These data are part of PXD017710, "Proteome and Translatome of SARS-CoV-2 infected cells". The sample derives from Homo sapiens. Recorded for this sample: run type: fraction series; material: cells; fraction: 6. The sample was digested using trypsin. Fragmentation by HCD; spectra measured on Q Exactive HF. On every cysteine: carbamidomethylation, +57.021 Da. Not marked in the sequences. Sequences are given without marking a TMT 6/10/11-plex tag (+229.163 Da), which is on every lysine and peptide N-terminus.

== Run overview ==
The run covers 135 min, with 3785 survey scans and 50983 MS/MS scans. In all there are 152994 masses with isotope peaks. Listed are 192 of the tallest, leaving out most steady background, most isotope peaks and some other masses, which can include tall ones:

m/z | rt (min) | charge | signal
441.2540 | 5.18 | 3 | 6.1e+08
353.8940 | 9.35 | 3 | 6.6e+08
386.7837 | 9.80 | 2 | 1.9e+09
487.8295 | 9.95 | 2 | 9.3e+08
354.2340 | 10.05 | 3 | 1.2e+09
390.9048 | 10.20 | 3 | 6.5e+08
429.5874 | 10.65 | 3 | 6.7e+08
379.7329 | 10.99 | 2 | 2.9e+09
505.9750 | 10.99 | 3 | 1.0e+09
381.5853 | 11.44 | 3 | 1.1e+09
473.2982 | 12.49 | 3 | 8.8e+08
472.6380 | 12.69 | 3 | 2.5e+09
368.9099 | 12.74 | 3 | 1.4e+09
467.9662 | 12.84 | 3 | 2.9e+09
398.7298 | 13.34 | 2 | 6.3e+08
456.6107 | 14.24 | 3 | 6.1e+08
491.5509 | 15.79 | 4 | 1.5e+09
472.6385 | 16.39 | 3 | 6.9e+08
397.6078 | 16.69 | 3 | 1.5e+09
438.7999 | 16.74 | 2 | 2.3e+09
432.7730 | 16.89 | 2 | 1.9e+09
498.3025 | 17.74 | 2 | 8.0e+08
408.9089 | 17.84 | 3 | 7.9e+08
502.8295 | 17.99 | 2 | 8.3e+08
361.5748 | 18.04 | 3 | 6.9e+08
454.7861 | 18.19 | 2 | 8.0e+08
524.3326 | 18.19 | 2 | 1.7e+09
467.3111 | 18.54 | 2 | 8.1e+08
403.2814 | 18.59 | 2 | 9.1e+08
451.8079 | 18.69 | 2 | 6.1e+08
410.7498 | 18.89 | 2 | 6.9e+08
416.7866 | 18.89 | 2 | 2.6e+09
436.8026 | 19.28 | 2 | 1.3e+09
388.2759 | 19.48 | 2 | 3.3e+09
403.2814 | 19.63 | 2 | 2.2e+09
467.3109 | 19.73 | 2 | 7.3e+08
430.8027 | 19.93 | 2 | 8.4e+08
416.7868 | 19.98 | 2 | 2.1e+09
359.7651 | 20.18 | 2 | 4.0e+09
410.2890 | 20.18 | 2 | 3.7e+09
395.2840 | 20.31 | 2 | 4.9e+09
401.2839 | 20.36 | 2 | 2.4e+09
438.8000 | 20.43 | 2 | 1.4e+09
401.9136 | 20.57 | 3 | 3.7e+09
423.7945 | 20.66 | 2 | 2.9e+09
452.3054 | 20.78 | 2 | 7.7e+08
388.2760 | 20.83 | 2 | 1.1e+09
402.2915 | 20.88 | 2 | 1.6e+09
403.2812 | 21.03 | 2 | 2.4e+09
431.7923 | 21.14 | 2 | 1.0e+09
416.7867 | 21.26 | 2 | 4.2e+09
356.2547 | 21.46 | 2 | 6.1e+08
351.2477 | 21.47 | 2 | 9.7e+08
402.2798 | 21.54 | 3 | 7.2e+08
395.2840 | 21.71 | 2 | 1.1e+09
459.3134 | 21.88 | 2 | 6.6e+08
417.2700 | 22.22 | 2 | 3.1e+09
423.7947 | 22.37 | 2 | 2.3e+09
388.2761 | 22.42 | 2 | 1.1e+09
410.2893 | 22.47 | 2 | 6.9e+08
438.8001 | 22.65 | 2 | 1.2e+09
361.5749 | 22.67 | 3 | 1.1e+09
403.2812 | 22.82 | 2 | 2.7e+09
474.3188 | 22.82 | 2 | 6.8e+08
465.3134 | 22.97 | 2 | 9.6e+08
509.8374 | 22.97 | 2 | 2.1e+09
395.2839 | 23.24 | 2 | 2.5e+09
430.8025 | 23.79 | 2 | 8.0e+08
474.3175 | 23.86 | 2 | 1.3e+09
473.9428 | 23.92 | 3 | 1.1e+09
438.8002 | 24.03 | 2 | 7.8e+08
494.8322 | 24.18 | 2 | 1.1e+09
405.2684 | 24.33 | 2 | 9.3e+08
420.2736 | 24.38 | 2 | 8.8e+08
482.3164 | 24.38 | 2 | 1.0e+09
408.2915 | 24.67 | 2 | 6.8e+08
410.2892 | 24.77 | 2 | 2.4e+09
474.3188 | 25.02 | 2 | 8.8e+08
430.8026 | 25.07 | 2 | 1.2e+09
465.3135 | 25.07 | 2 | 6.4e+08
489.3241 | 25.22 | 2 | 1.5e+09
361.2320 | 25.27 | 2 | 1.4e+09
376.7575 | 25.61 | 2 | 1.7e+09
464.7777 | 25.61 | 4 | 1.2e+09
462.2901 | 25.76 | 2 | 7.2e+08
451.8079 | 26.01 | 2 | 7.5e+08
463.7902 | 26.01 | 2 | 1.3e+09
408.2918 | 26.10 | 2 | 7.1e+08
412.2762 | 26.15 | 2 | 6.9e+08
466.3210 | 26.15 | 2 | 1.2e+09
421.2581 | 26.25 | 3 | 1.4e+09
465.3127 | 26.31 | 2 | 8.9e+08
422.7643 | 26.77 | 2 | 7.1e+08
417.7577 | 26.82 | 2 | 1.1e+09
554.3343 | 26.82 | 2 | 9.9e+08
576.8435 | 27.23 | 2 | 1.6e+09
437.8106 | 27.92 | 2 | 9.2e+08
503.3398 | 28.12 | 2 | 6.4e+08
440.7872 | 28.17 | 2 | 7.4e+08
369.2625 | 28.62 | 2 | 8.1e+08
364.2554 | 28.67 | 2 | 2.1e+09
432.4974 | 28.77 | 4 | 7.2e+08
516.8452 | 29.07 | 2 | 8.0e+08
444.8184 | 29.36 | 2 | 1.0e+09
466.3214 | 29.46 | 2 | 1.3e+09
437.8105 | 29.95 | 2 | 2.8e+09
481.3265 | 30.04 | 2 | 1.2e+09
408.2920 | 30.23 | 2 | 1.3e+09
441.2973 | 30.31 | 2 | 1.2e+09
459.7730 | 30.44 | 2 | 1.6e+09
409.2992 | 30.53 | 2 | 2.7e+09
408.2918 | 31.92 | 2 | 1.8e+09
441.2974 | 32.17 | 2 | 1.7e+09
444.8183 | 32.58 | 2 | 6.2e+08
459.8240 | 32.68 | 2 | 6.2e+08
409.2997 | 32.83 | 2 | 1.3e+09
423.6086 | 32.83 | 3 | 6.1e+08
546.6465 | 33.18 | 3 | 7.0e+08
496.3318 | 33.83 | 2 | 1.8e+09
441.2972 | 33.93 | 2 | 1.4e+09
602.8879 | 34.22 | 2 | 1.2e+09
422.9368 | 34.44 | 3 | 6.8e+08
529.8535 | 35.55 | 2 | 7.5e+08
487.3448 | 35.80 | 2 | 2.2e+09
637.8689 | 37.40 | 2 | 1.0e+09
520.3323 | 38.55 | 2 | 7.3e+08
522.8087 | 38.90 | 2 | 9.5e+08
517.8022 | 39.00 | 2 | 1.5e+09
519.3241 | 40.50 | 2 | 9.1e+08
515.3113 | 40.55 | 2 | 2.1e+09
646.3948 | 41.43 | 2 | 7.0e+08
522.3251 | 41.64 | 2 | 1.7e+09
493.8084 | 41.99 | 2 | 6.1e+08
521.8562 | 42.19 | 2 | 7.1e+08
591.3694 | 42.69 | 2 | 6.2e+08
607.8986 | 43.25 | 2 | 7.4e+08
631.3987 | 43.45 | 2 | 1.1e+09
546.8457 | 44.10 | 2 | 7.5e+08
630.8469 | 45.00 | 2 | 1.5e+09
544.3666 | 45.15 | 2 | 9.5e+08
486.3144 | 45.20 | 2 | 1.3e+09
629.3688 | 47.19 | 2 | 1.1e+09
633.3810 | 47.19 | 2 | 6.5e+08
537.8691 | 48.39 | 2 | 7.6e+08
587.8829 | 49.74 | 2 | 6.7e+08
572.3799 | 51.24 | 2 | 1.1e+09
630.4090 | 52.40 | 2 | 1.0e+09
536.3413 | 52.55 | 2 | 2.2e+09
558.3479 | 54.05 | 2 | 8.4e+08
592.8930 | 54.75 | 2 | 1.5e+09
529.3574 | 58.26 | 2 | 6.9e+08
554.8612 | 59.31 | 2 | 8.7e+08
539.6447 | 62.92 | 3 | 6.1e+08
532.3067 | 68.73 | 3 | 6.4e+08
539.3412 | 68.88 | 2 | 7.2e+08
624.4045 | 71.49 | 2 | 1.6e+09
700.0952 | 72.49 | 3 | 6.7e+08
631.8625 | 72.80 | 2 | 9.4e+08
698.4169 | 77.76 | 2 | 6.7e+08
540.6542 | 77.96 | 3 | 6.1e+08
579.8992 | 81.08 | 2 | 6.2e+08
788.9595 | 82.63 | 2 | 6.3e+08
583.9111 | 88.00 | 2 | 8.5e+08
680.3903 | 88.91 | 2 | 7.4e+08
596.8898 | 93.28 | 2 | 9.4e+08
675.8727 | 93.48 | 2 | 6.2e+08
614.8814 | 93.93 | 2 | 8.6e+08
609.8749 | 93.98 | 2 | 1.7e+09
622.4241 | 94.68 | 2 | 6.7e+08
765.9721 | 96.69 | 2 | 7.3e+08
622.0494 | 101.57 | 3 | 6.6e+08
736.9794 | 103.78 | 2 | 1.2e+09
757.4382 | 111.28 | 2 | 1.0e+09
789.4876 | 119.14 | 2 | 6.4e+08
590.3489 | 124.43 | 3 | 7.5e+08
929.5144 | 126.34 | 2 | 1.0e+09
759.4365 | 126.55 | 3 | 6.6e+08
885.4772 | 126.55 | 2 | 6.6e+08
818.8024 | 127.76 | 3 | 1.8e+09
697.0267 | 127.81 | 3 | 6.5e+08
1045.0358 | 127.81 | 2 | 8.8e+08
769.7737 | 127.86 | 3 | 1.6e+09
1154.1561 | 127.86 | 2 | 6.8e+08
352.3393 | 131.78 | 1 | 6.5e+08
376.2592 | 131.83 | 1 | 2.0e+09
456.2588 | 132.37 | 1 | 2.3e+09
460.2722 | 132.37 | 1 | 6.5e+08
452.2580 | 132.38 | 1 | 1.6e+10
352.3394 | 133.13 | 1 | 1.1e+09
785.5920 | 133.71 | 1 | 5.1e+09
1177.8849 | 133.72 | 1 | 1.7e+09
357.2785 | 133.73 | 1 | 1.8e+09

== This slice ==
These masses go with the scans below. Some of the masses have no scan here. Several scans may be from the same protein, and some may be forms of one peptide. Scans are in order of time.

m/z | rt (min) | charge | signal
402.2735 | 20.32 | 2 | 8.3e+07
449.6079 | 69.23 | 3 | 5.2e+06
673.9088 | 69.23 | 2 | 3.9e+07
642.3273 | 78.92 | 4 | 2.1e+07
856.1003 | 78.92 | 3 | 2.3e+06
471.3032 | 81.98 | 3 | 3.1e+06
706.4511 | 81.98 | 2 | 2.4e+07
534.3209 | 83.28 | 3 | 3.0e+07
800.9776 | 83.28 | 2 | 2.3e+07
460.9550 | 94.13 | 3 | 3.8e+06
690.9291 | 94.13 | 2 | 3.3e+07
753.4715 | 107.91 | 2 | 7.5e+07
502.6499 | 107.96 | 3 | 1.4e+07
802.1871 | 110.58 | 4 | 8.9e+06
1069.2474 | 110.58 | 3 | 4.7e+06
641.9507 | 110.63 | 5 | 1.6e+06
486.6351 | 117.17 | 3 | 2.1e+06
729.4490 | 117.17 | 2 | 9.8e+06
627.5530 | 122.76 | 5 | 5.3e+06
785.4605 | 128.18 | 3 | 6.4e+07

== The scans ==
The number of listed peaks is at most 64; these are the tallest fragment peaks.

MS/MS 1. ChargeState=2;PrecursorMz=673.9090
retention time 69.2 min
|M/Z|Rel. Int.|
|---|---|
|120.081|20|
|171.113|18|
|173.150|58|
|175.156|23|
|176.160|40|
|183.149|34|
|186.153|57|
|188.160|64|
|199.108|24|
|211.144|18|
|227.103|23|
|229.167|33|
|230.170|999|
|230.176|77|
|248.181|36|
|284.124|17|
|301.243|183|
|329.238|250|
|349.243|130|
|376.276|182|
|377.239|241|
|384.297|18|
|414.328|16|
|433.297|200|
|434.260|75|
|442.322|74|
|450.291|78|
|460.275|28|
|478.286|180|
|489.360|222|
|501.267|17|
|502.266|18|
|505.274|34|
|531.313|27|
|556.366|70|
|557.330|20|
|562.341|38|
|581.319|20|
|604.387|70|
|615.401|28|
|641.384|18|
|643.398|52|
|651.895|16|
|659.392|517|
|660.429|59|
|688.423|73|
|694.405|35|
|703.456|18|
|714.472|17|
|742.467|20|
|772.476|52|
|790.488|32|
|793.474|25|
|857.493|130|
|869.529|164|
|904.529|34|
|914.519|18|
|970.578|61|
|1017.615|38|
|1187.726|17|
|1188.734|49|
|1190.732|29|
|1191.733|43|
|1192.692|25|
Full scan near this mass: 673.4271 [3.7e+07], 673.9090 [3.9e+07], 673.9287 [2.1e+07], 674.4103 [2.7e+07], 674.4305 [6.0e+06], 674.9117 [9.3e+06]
Peak annotations: 230.170: tag ion, 659.392: y4, 377.239: b1, 433.297: y2, 376.276: y1, 478.286: b2, 869.529: y6, 349.243: a1, 450.291: a2, 688.423: b4, 970.578: y7, 660.429: a4, 772.476: y5, 562.341: y3, 460.275: b2-18, 557.330: b3-18, 120.081: immonium F, 914.519: b6, 641.384: y4-18, 284.124: internal-PEG
Leading candidate: FTPLPEGK (very strong)
Source protein: CAAX prenyl protease 1 homolog (ZMPSTE24, O75844)
Likely also present: VINSVDIK [z=2] - 442.322: b2, 489.360: y2, 556.366: b3, 604.387: y3, 643.398: b4, 703.456: y4, 742.467: b5, 790.488: y5, 857.493: b6, 904.529: y6, 1017.615: y7

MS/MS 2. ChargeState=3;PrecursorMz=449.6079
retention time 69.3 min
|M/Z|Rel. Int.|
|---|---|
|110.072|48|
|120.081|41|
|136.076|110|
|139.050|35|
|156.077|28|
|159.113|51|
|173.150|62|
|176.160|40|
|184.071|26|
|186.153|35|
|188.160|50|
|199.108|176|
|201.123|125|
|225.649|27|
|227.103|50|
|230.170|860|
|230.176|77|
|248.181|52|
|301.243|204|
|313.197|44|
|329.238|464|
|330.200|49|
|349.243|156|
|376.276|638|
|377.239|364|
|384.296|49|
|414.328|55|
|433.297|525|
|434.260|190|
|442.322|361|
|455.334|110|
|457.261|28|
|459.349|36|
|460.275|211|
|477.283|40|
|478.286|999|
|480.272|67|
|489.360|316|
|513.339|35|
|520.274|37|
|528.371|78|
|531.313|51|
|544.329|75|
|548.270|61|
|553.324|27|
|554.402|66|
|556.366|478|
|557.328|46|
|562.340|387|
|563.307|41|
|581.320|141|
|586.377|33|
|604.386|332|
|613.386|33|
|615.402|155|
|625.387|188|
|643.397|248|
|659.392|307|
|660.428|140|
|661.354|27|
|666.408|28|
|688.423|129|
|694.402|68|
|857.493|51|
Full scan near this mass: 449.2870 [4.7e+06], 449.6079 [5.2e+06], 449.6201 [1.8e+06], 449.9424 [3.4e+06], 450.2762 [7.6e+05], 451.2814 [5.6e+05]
The same neutral mass as scan 1, in a different charge state and at about the same time. Recurring here: scan 1's b1, b2, b4, y1, y2, y3 and y4.
Peak annotations: 478.286: b2, 230.170: tag ion, 376.276: y1, 433.297: y2, 562.340: y3, 377.239: b1, 659.392: y4, 460.275: b2-18, 349.243: a1, 660.428: a4, 688.423: b4, 544.329: y3-18, 330.200: y4^2, 557.328: b3-18, 120.081: immonium F, 477.283: y7-17^2
Leading candidate: FTPLPEGK (very strong)
Source protein: CAAX prenyl protease 1 homolog (ZMPSTE24, O75844)
Likely also present: VINSVDIK [z=3] - 442.322: b2, 489.360: y2, 556.366: b3, 604.386: y3, 643.397: b4, 857.493: b6

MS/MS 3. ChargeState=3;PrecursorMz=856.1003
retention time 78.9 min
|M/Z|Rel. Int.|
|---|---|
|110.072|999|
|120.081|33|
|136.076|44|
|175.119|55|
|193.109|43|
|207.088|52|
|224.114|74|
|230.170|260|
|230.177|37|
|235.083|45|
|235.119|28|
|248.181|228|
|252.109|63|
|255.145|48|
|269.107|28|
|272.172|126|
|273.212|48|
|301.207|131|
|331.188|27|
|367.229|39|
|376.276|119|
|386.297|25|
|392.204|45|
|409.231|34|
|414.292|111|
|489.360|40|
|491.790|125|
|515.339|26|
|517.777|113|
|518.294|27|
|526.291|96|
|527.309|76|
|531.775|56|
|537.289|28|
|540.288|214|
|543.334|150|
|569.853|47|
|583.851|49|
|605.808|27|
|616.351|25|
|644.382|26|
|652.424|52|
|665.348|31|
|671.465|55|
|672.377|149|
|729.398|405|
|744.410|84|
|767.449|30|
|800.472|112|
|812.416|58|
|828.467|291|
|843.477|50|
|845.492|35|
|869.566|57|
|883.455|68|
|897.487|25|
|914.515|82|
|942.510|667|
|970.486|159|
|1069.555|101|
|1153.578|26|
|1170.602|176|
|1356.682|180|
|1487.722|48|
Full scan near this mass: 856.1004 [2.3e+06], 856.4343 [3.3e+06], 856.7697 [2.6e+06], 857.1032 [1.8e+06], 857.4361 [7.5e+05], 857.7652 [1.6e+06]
Peak annotations: 110.072: immonium H, 942.510: b7, 729.398: b5, 828.467: b6, 230.170: tag ion, 540.288: b8^2, 1356.682: y11, 1170.602: y10, 970.486: y8, 543.334: b3, 672.377: b4, 301.207: b1, 272.172: y2, 800.472: a6, 414.292: b2, 1069.555: y9, 914.515: a7, 224.114: internal-NH-28, 883.455: y7, 252.109: internal-NH, 812.416: y6, 531.775: b8-17^2, 175.119: y1, 255.145: y2-17, 273.212: a1, 1487.722: y12, 392.204: y3-17, 409.231: y3, 120.081: immonium F, 665.348: y5, 269.107: internal-HM, 537.289: y4, 235.119: internal-HP, 605.808: b9^2, 515.339: a3, 1153.578: y10-17, 644.382: a4, 386.297: a2
Leading candidate: AIEEGVNHMWTVSAFQQHPR (very strong)
Source protein: Glucosamine-6-phosphate deaminase 1 (GNPDA1, P46926) (or a close relative)

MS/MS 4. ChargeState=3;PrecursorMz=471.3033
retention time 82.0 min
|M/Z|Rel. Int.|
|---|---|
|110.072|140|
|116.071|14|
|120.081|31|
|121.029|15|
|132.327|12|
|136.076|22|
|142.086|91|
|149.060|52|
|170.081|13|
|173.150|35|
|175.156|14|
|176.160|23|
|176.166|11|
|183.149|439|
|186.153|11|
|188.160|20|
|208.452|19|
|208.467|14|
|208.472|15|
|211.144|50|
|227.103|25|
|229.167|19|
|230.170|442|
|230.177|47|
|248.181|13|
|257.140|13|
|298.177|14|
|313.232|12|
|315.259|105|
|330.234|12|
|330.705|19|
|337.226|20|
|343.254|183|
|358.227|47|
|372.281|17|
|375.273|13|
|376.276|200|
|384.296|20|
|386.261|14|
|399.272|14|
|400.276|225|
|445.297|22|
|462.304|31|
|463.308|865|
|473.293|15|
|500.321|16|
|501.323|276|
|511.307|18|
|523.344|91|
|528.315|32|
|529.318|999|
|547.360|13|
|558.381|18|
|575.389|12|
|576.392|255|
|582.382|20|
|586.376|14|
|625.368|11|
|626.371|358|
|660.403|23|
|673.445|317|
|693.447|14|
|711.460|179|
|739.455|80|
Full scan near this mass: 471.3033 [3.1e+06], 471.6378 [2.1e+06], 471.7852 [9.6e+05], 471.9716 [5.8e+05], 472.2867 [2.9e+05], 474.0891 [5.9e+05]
Peak annotations: 529.318: b3, 463.308: y2, 230.170: tag ion, 183.149: internal-PI-28, 626.371: b4, 673.445: y4, 501.323: a3, 576.392: y3, 400.276: b2, 376.276: y1, 343.254: b1, 711.460: a5, 315.259: a1, 739.455: b5, 211.144: internal-PI, 227.103: internal-EP, 445.297: y2-18, 337.226: y4^2, 511.307: b3-18, 558.381: y3-18, 372.281: a2, 298.177: internal-PIS
Leading candidate: LGEPIPISK (very strong)
Source protein: Fumarylacetoacetase (FAH, P16930)

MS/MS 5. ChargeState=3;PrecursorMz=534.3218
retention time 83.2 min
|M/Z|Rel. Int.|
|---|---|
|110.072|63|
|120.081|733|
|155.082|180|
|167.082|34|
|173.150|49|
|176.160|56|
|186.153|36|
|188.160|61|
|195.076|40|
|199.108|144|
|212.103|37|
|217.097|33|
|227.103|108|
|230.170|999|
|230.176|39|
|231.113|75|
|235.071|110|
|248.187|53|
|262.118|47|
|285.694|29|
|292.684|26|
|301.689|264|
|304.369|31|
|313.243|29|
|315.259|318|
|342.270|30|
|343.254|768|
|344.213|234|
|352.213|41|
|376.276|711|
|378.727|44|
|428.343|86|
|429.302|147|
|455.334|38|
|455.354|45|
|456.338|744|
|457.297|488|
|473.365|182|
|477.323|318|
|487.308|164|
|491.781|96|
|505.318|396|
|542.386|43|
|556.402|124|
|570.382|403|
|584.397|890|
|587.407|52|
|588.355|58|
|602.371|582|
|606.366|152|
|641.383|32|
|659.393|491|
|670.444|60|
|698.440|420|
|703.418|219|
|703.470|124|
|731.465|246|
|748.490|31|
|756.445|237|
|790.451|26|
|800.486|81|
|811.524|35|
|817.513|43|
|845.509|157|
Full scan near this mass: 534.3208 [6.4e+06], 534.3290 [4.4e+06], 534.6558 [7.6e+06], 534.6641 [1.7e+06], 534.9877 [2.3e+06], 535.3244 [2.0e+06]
Peak annotations: 230.170: tag ion, 584.397: b3, 343.254: b1, 456.338: b2, 120.081: immonium F, 376.276: y1, 602.371: y3, 659.393: y4, 505.318: y2, 315.259: a1, 301.689: y3^2, 731.465: b4, 756.445: y5, 155.082: internal-PG, 487.308: y2-18, 845.509: b5, 199.108: internal-PE-28, 703.470: a4, 556.402: a3, 227.103: internal-PE, 428.343: a2, 262.118: internal-FN, 378.727: y5^2, 817.513: a5, 212.103: internal-NP, 641.383: y4-18, 292.684: y3-18^2
Leading candidate: IIQFNPGPEK (very strong)
Source protein: Glucosamine-6-phosphate deaminase 1 (GNPDA1, P46926)

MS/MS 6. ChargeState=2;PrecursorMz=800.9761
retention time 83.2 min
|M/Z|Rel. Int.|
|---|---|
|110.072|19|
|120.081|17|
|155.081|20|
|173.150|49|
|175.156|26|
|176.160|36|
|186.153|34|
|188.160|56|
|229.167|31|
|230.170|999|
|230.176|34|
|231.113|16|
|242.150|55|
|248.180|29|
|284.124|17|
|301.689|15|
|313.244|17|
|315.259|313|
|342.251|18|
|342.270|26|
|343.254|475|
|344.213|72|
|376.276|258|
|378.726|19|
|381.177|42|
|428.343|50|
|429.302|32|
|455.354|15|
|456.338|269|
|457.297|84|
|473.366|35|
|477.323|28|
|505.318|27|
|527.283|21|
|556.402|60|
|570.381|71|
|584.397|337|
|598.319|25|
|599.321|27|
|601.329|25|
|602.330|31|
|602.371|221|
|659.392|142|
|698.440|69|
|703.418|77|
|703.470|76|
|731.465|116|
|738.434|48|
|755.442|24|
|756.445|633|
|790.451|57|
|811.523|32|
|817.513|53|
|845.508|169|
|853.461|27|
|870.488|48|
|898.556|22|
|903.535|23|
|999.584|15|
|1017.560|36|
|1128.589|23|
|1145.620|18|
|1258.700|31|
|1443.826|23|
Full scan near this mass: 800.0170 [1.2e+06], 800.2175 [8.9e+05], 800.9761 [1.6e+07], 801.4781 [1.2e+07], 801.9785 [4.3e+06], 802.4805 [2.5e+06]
Same neutral mass as scan 5, at another charge and at about the same time. The peaks in common include that scan's b4, b5, y1, y2, y3, y4, y5 and y5^2.
Peak annotations: 230.170: tag ion, 756.445: y5, 343.254: b1, 584.397: b3, 315.259: a1, 456.338: b2, 376.276: y1, 602.371: y3, 845.508: b5, 659.392: y4, 731.465: b4, 703.470: a4, 556.402: a3, 242.150: internal-IQ, 817.513: a5, 428.343: a2, 870.488: y6, 738.434: y5-18, 381.177: internal-PGPE, 1017.560: y7, 1258.700: y9, 505.318: y2, 853.461: y6-17, 1128.589: y8-17, 155.081: internal-PG, 378.726: y5^2, 1145.620: y8, 284.124: internal-GPE, 120.081: immonium F, 999.584: b7
Leading candidate: IIQFNPGPEK (very strong)
Source protein: Glucosamine-6-phosphate deaminase 1 (GNPDA1, P46926)
Likely also present: NLLQLSPETK [z=2] - 457.297: b2, 477.323: y2, 570.381: b3, 698.440: b4, 703.418: y4, 790.451: y5, 811.523: b5, 898.556: b6, 903.535: y6

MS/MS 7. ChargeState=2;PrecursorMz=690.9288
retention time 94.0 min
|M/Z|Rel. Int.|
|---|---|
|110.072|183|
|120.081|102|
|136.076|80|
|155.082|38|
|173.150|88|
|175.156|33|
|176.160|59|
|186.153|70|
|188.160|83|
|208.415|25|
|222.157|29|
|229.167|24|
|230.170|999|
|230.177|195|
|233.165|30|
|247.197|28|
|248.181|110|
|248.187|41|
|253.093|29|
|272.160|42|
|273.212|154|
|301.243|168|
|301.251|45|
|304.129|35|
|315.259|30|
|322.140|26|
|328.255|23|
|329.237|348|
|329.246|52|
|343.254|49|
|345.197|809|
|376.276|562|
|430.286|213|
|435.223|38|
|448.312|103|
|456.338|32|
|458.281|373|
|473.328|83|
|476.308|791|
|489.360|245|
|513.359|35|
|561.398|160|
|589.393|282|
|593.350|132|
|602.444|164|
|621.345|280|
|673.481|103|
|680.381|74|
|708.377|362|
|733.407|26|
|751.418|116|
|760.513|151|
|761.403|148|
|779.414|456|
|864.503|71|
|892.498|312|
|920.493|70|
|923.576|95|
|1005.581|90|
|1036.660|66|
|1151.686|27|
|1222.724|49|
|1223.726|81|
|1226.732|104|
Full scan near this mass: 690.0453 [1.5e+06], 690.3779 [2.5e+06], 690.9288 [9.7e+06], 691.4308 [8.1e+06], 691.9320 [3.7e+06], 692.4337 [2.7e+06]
Peak annotations: 230.170: tag ion, 345.197: b1, 376.276: y1, 779.414: b5, 458.281: b2, 708.377: b4, 892.498: b6, 621.345: b3, 489.360: y2, 430.286: a2, 602.444: y3, 760.513: y5, 761.403: b5-18, 593.350: a3, 751.418: a5, 673.481: y4, 923.576: y6, 1005.581: b7, 136.076: immonium Y, 680.381: a4, 864.503: a6, 1036.660: y7, 272.160: internal-SAL, 435.223: internal-LYSA, 304.129: internal-YSA-18, 322.140: internal-YSA
Leading candidate: DLYSALIK (very strong)
Source protein: CAAX prenyl protease 1 homolog (ZMPSTE24, O75844)

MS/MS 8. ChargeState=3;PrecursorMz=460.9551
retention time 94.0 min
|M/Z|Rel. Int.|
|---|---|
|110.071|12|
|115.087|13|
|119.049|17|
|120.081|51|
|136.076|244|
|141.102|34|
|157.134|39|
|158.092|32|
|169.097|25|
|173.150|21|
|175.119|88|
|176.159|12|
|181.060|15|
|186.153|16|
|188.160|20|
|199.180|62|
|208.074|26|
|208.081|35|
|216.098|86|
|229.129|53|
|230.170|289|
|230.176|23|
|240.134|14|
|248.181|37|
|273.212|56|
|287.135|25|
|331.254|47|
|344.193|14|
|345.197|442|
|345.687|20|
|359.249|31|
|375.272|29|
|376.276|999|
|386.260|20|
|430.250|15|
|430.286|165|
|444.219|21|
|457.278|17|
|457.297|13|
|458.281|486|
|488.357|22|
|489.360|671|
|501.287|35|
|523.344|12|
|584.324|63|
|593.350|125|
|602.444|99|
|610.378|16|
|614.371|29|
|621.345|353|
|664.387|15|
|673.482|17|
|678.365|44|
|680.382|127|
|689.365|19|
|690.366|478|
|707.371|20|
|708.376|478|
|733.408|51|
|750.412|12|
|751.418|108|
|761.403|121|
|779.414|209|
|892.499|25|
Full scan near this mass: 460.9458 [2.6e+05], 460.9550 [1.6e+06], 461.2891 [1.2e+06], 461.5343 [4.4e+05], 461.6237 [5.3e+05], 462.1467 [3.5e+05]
Same neutral mass as scan 7, in a different charge state and at about the same time. The peaks in common include that scan's b3, b4, b5, b6, y1, y2, y3 and y4.
Peak annotations: 376.276: y1, 489.360: y2, 458.281: b2, 690.366: b4-18, 708.376: b4, 345.197: b1, 621.345: b3, 230.170: tag ion, 136.076: immonium Y, 779.414: b5, 430.286: a2, 680.382: a4, 593.350: a3, 761.403: b5-18, 751.418: a5, 602.444: y3, 359.249: y1-17, 892.499: b6, 673.482: y4
Leading candidate: DLYSALIK (very strong)
Source protein: CAAX prenyl protease 1 homolog (ZMPSTE24, O75844)

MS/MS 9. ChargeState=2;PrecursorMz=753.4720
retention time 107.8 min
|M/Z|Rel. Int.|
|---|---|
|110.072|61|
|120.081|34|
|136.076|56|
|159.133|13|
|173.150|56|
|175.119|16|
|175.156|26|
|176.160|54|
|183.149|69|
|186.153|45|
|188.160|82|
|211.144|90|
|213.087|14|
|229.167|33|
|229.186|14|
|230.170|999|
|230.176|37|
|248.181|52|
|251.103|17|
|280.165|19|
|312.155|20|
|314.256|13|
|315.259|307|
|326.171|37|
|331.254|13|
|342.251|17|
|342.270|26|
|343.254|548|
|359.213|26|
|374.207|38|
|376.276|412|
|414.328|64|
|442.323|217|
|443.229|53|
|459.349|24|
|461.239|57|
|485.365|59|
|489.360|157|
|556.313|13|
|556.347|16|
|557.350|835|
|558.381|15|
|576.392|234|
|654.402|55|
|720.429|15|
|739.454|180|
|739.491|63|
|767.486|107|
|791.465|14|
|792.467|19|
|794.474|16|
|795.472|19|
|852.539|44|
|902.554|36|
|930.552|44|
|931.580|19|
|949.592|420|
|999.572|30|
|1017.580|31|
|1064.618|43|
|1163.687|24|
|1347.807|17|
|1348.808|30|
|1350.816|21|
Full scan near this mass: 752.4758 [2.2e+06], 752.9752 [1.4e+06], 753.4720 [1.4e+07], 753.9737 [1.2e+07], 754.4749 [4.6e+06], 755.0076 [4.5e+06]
Peak annotations: 230.170: tag ion, 557.350: b3, 343.254: b1, 949.592: y6, 376.276: y1, 315.259: a1, 576.392: y3, 442.323: b2, 739.454: y4, 489.360: y2, 767.486: b5, 211.144: internal-PL, 183.149: internal-PL-28, 414.328: a2, 739.491: a5, 461.239: internal-PLYS, 136.076: immonium Y, 654.402: b4, 852.539: y5, 930.552: b6, 1064.618: y7, 374.207: internal-PLY, 326.171: internal-DPL, 902.554: a6, 1017.580: b7, 999.572: b7-18, 1163.687: y8, 312.155: internal-VDP, 931.580: y6-18, 251.103: internal-YS, 558.381: y3-18, 213.087: internal-DP
Leading candidate: LVDPLYSIK (very strong)
Source protein: Glucosamine-6-phosphate deaminase 1 (GNPDA1, P46926)

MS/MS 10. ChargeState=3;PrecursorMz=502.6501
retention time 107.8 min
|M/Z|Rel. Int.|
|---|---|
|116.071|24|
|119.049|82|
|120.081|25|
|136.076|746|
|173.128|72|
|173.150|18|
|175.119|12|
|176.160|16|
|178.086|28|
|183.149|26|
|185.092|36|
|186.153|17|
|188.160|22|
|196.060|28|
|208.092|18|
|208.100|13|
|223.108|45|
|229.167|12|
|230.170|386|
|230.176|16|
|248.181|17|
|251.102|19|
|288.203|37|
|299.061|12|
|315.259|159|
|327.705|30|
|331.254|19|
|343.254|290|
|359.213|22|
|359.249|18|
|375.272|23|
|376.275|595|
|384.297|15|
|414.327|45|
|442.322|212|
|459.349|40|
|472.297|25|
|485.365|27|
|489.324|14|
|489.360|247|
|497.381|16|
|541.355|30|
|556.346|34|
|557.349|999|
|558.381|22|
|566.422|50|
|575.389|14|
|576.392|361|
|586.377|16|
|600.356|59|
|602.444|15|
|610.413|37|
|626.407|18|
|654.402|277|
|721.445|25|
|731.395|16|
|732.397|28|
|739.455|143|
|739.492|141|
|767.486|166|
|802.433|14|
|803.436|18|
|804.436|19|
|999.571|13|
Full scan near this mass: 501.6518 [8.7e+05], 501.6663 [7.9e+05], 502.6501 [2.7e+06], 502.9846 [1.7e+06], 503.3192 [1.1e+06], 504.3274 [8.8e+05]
Same neutral mass as scan 9, at another charge and at about the same time. Recurring here: scan 9's b2, b3, b4, b5, y1, y2, y3 and y4.
Peak annotations: 557.349: b3, 136.076: immonium Y, 376.275: y1, 230.170: tag ion, 576.392: y3, 343.254: b1, 654.402: b4, 489.360: y2, 442.322: b2, 767.486: b5, 315.259: a1, 739.455: y4, 739.492: a5, 223.108: internal-YS-28, 414.327: a2, 721.445: y4-18, 558.381: y3-18, 251.102: internal-YS, 626.407: a4, 359.249: y1-17, 999.571: b7-18
Leading candidate: LVDPLYSIK (very strong)
Source protein: Glucosamine-6-phosphate deaminase 1 (GNPDA1, P46926)

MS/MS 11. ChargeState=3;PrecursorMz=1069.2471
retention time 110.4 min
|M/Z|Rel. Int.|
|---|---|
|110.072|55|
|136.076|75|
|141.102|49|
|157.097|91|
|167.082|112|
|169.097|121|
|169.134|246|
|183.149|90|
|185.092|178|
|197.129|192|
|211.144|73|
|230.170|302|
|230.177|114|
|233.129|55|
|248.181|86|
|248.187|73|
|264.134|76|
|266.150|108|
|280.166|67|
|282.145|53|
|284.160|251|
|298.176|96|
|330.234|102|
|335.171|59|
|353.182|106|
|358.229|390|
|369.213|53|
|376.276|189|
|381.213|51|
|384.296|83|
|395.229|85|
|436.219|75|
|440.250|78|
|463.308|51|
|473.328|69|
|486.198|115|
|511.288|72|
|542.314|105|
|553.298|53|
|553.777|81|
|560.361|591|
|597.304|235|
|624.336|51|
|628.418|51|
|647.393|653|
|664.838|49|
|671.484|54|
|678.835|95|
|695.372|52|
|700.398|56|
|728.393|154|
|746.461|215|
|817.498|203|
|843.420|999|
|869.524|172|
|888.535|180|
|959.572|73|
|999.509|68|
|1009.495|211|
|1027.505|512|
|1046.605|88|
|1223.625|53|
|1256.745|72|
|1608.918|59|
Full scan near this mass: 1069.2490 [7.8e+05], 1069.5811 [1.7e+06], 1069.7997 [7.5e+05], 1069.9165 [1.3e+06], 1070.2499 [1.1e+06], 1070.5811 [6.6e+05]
Peak annotations: 843.420: b5, 647.393: y4, 560.361: y3, 1027.505: b7, 358.229: b1, 230.170: tag ion, 284.160: internal-SPV, 169.134: internal-PV-28, 746.461: y5, 1009.495: b7-18, 817.498: y6, 197.129: internal-PV, 376.276: y1, 888.535: y7, 185.092: internal-PS, 728.393: b4, 169.097: internal-PA, 486.198: internal-PSWD, 167.082: internal-PS-18, 266.150: internal-PAP, 353.182: internal-PAPS, 542.314: b3, 330.234: a1, 298.176: internal-TVP, 157.097: internal-PS-28, 183.149: internal-PL-28, 1046.605: y9, 395.229: internal-PSPL, 440.250: internal-PLSAA, 264.134: internal-PSP-18, 211.144: internal-PL, 959.572: y8, 511.288: internal-PLSAAA, 1256.745: y11, 999.509: a7, 280.166: internal-TVP-18, 1608.918: y15, 700.398: a4, 369.213: internal-TVPA, 553.298: internal-PSPLSA, 282.145: internal-PSP, 1223.625: b9, 381.213: internal-PSPV, 463.308: y2, 141.102: internal-PA-28
Leading candidate: QPSWDPSPVSSTVPAPSPLSAAAVSPSK (very strong)
Source protein: Reticulon-4 (RTN4, Q9NQC3)

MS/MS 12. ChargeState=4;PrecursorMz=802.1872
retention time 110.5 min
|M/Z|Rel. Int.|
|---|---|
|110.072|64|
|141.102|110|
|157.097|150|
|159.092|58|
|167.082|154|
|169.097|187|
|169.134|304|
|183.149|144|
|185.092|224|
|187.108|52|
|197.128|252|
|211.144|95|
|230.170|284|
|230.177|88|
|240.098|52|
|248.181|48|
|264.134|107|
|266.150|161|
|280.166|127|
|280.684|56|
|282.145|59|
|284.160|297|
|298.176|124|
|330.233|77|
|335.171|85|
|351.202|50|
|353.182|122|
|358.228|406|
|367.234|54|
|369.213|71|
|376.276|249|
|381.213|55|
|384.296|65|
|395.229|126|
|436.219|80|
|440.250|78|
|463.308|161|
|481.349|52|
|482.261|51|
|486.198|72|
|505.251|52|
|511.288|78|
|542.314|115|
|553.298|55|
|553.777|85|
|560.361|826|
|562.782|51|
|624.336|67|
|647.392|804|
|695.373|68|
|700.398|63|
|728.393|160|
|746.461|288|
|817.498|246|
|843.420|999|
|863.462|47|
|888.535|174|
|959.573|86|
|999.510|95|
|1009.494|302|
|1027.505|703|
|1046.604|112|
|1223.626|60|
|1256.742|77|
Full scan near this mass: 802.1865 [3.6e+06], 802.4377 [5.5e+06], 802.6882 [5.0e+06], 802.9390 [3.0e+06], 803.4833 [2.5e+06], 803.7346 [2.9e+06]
Same neutral mass as scan 11, in a different charge state and at about the same time. Recurring here: scan 11's y3, y4, y5, y6, y7, y8, y9 and y11.
Peak annotations: 843.420: b5, 560.361: y3, 647.392: y4, 1027.505: b7, 358.228: b1, 169.134: internal-PV-28, 1009.494: b7-18, 284.160: internal-SPV, 746.461: y5, 230.170: tag ion, 197.128: internal-PV, 376.276: y1, 817.498: y6, 185.092: internal-PS, 169.097: internal-PA, 888.535: y7, 463.308: y2, 266.150: internal-PAP, 728.393: b4, 167.082: internal-PS-18, 157.097: internal-PS-28, 183.149: internal-PL-28, 280.166: internal-TVP-18, 395.229: internal-PSPL, 298.176: internal-TVP, 353.182: internal-PAPS, 542.314: b3, 1046.604: y9, 141.102: internal-PA-28, 264.134: internal-PSP-18, 211.144: internal-PL, 999.510: a7, 959.573: y8, 440.250: internal-PLSAA, 511.288: internal-PLSAAA, 1256.742: y11, 330.233: a1, 486.198: internal-PSWD, 369.213: internal-TVPA, 700.398: a4, 1223.626: b9, 282.145: internal-PSP, 159.092: immonium W, 280.684: y3^2, 553.298: internal-PSPLSA, 381.213: internal-PSPV, 187.108: internal-VS, 482.261: internal-PSPLS
Leading candidate: QPSWDPSPVSSTVPAPSPLSAAAVSPSK (very strong)
Source protein: Reticulon-4 (RTN4, Q9NQC3)

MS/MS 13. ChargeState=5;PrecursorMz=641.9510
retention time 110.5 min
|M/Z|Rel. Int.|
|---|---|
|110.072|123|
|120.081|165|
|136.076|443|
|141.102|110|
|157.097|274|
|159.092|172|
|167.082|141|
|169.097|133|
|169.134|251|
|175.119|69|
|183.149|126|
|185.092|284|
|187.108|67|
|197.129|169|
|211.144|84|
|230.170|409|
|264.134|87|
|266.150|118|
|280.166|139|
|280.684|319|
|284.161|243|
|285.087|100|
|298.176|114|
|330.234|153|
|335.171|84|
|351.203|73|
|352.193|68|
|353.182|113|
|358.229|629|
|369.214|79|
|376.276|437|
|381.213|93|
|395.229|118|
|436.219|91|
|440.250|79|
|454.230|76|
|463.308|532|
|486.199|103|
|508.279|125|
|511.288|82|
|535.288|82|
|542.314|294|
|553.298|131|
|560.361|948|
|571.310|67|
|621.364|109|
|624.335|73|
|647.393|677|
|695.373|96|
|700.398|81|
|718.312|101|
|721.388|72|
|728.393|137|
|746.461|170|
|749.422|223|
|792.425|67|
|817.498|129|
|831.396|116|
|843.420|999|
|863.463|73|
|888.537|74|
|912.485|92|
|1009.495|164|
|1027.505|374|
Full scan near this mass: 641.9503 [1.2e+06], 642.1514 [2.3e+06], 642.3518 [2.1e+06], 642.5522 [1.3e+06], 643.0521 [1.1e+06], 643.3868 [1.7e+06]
Same neutral mass as scan 11, in a different charge state and at about the same time. Recurring here: scan 11's b7, y1, y2, y3, y4, y5, y6 and y7.
Peak annotations: 843.420: b5, 560.361: y3, 647.393: y4, 358.229: b1, 463.308: y2, 376.276: y1, 230.170: tag ion, 1027.505: b7, 280.684: y3^2, 542.314: b3, 185.092: internal-PS, 157.097: internal-PS-28, 169.134: internal-PV-28, 284.161: internal-SPV, 159.092: immonium W, 746.461: y5, 197.129: internal-PV, 1009.495: b7-18, 330.234: a1, 167.082: internal-PS-18, 280.166: internal-TVP-18, 728.393: b4, 169.097: internal-PA, 553.298: internal-PSPLSA, 817.498: y6, 183.149: internal-PL-28, 395.229: internal-PSPL, 266.150: internal-PAP, 298.176: internal-TVP, 353.182: internal-PAPS, 141.102: internal-PA-28, 486.199: internal-PSWD, 381.213: internal-PSPV, 211.144: internal-PL, 511.288: internal-PLSAAA, 700.398: a4, 440.250: internal-PLSAA, 369.214: internal-TVPA, 888.537: y7, 187.108: internal-VS, 571.310: internal-PVSSTV
Leading candidate: QPSWDPSPVSSTVPAPSPLSAAAVSPSK (strong)
Source protein: Reticulon-4 (RTN4, Q9NQC3)

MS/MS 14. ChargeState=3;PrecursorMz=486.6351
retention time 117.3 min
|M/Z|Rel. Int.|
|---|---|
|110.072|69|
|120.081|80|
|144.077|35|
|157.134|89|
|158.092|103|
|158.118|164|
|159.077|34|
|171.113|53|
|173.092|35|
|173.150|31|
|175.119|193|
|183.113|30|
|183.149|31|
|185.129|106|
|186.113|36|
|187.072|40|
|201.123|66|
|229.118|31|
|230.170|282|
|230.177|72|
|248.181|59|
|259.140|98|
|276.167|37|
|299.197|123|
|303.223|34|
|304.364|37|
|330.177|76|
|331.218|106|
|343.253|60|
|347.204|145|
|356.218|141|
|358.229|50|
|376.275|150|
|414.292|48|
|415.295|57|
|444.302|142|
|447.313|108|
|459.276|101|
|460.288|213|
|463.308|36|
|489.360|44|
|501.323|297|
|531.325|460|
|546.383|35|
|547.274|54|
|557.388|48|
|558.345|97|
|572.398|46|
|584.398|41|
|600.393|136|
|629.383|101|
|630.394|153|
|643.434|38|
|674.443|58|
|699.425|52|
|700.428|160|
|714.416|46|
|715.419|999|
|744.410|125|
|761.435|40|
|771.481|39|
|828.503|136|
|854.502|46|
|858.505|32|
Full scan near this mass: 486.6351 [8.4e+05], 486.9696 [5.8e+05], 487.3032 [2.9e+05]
Peak annotations: 715.419: b5, 531.325: y5, 501.323: b3, 230.170: tag ion, 460.288: y4, 175.119: y1, 630.394: y6, 347.204: y3, 444.302: b2, 600.393: b4, 828.503: b6, 185.129: internal-AL, 331.218: b1, 158.092: y1-17, 259.140: y2-17, 157.134: internal-AL-28, 330.177: y3-17, 201.123: internal-DL-28, 171.113: internal-LG, 572.398: a4, 276.167: y2, 173.092: internal-AT, 303.223: a1, 858.505: y8, 229.118: internal-DL
Leading candidate: TLGVDLVALATR (very strong)
Source protein: Multifunctional protein CAD (CAD, P27708)

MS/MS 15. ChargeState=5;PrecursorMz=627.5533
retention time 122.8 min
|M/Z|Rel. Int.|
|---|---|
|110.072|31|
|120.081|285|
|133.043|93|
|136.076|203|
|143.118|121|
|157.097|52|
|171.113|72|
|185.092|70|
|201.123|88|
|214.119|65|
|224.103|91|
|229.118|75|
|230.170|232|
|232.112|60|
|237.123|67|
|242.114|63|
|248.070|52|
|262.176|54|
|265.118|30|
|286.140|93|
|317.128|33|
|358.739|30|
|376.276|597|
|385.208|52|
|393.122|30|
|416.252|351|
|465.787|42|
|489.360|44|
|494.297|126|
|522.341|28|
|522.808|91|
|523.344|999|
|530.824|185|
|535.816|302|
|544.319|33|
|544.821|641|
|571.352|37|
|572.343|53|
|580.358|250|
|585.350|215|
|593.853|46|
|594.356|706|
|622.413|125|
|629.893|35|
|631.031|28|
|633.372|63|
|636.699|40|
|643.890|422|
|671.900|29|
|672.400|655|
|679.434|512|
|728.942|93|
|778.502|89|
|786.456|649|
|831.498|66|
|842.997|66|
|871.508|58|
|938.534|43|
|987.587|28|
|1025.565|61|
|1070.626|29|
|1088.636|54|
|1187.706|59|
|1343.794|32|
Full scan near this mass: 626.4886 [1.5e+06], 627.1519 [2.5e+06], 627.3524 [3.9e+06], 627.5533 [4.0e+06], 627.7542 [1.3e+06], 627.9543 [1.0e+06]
Peak annotations: 523.344: y2, 594.356: b7^2, 672.400: b9^2, 786.456: b11^2, 544.821: b6^2, 376.276: y1, 679.434: y4, 643.890: b8^2, 416.252: b3^2, 535.816: b6-18^2, 120.081: immonium F, 230.170: tag ion, 585.350: b7-18^2, 136.076: immonium Y, 494.297: b5^2, 622.413: y3, 143.118: internal-GI-28, 728.942: b10^2, 286.140: internal-GID, 133.043: immonium C(cam), 778.502: y5, 201.123: internal-TV, 229.118: internal-ID, 171.113: internal-GI, 237.123: internal-TY-28, 831.498: b3, 842.997: b12^2, 1025.565: y7, 1187.706: b7, 871.508: b13^2, 262.176: y2^2, 1088.636: b6, 157.097: internal-VG, 248.070: internal-SC, 385.208: internal-VGID, 938.534: y6, 465.787: b4^2, 317.128: internal-CVG, 1343.794: b9, 358.739: b2^2, 265.118: internal-TY, 1070.626: b6-18, 987.587: b5
Leading candidate: KEDVGTVVGIDLGTTYSCVGVFK as its M+2 isotope (very strong)
Source protein: Endoplasmic reticulum chaperone BiP (HSPA5, P11021)

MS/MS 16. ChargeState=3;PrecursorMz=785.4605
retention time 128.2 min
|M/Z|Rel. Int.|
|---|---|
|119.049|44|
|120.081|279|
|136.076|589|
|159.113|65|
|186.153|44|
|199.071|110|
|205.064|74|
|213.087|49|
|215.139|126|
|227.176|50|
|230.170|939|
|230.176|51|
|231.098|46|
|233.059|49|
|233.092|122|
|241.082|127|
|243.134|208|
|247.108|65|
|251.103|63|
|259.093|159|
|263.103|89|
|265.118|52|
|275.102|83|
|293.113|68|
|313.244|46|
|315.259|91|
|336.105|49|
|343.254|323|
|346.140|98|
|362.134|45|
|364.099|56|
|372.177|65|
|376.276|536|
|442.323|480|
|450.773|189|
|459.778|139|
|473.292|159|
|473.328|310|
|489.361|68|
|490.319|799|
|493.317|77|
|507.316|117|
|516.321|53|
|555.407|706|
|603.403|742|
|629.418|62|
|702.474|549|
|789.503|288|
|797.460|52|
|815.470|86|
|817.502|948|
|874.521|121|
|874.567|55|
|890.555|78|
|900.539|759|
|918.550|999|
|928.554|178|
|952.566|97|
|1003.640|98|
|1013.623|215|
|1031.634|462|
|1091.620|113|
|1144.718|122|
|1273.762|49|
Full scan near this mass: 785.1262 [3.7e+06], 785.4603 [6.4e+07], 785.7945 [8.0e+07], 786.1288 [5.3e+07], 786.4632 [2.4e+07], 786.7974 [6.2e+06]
Peak annotations: 918.550: b6, 817.502: b5, 230.170: tag ion, 490.319: y2, 900.539: b6-18, 603.403: y3, 555.407: b3, 136.076: immonium Y, 702.474: b4, 376.276: y1, 442.323: b2, 1031.634: b7, 343.254: b1, 789.503: y5, 120.081: immonium F, 1013.623: b7-18, 243.134: internal-LE, 473.292: y2-17, 259.093: internal-EE, 241.082: internal-EE-18, 215.139: internal-TL, 1144.718: b8, 233.092: internal-YS-18, 1003.640: a7, 952.566: y6, 315.259: a1, 263.103: internal-FD, 275.102: internal-EY-18, 890.555: a6, 293.113: internal-EY, 372.177: internal-LEE, 251.103: internal-YS, 265.118: internal-EY-28, 227.176: internal-LL, 1273.762: b9, 231.098: internal-EE-28
Leading candidate: IVLFDTLLEEYSVLNK (very strong)
Source protein: CAAX prenyl protease 1 homolog (ZMPSTE24, O75844)

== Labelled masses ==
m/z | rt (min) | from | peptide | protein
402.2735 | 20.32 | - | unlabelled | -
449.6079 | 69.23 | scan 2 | FTPLPEGK | ZMPSTE24
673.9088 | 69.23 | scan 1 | FTPLPEGK | ZMPSTE24
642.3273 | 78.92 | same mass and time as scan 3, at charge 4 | AIEEGVNHMWTVSAFQQHPR | GNPDA1 (or a close relative)
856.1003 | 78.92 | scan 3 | AIEEGVNHMWTVSAFQQHPR | GNPDA1 (or a close relative)
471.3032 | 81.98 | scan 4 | LGEPIPISK | FAH
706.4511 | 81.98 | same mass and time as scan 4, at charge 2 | LGEPIPISK | FAH
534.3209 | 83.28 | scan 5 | IIQFNPGPEK | GNPDA1
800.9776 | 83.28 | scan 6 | IIQFNPGPEK | GNPDA1
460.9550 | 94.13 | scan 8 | DLYSALIK | ZMPSTE24
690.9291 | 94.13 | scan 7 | DLYSALIK | ZMPSTE24
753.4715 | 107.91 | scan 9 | LVDPLYSIK | GNPDA1
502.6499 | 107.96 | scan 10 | LVDPLYSIK | GNPDA1
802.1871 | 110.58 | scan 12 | QPSWDPSPVSSTVPAPSPLSAAAVSPSK | RTN4
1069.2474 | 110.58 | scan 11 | QPSWDPSPVSSTVPAPSPLSAAAVSPSK | RTN4
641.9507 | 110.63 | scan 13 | QPSWDPSPVSSTVPAPSPLSAAAVSPSK | RTN4
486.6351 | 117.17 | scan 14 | TLGVDLVALATR | CAD
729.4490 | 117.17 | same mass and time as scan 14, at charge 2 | TLGVDLVALATR | CAD
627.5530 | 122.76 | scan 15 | KEDVGTVVGIDLGTTYSCVGVFK as its M+2 isotope | HSPA5
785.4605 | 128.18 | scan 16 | IVLFDTLLEEYSVLNK | ZMPSTE24

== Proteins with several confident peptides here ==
- Scans 1, 2, 7, 8 and 16: 3 peptides of CAAX prenyl protease 1 homolog (ZMPSTE24, O75844). These scans cover residues 226-233, 277-292 and 430-437 of its 475 residues.
- Scans 3, 5, 6, 9 and 10: 3 peptides of Glucosamine-6-phosphate deaminase 1 (GNPDA1, P46926). These scans cover residues 24-33, 215-234 and 265-273 of its 289 residues. 1 of the peptides could also come from a close relative.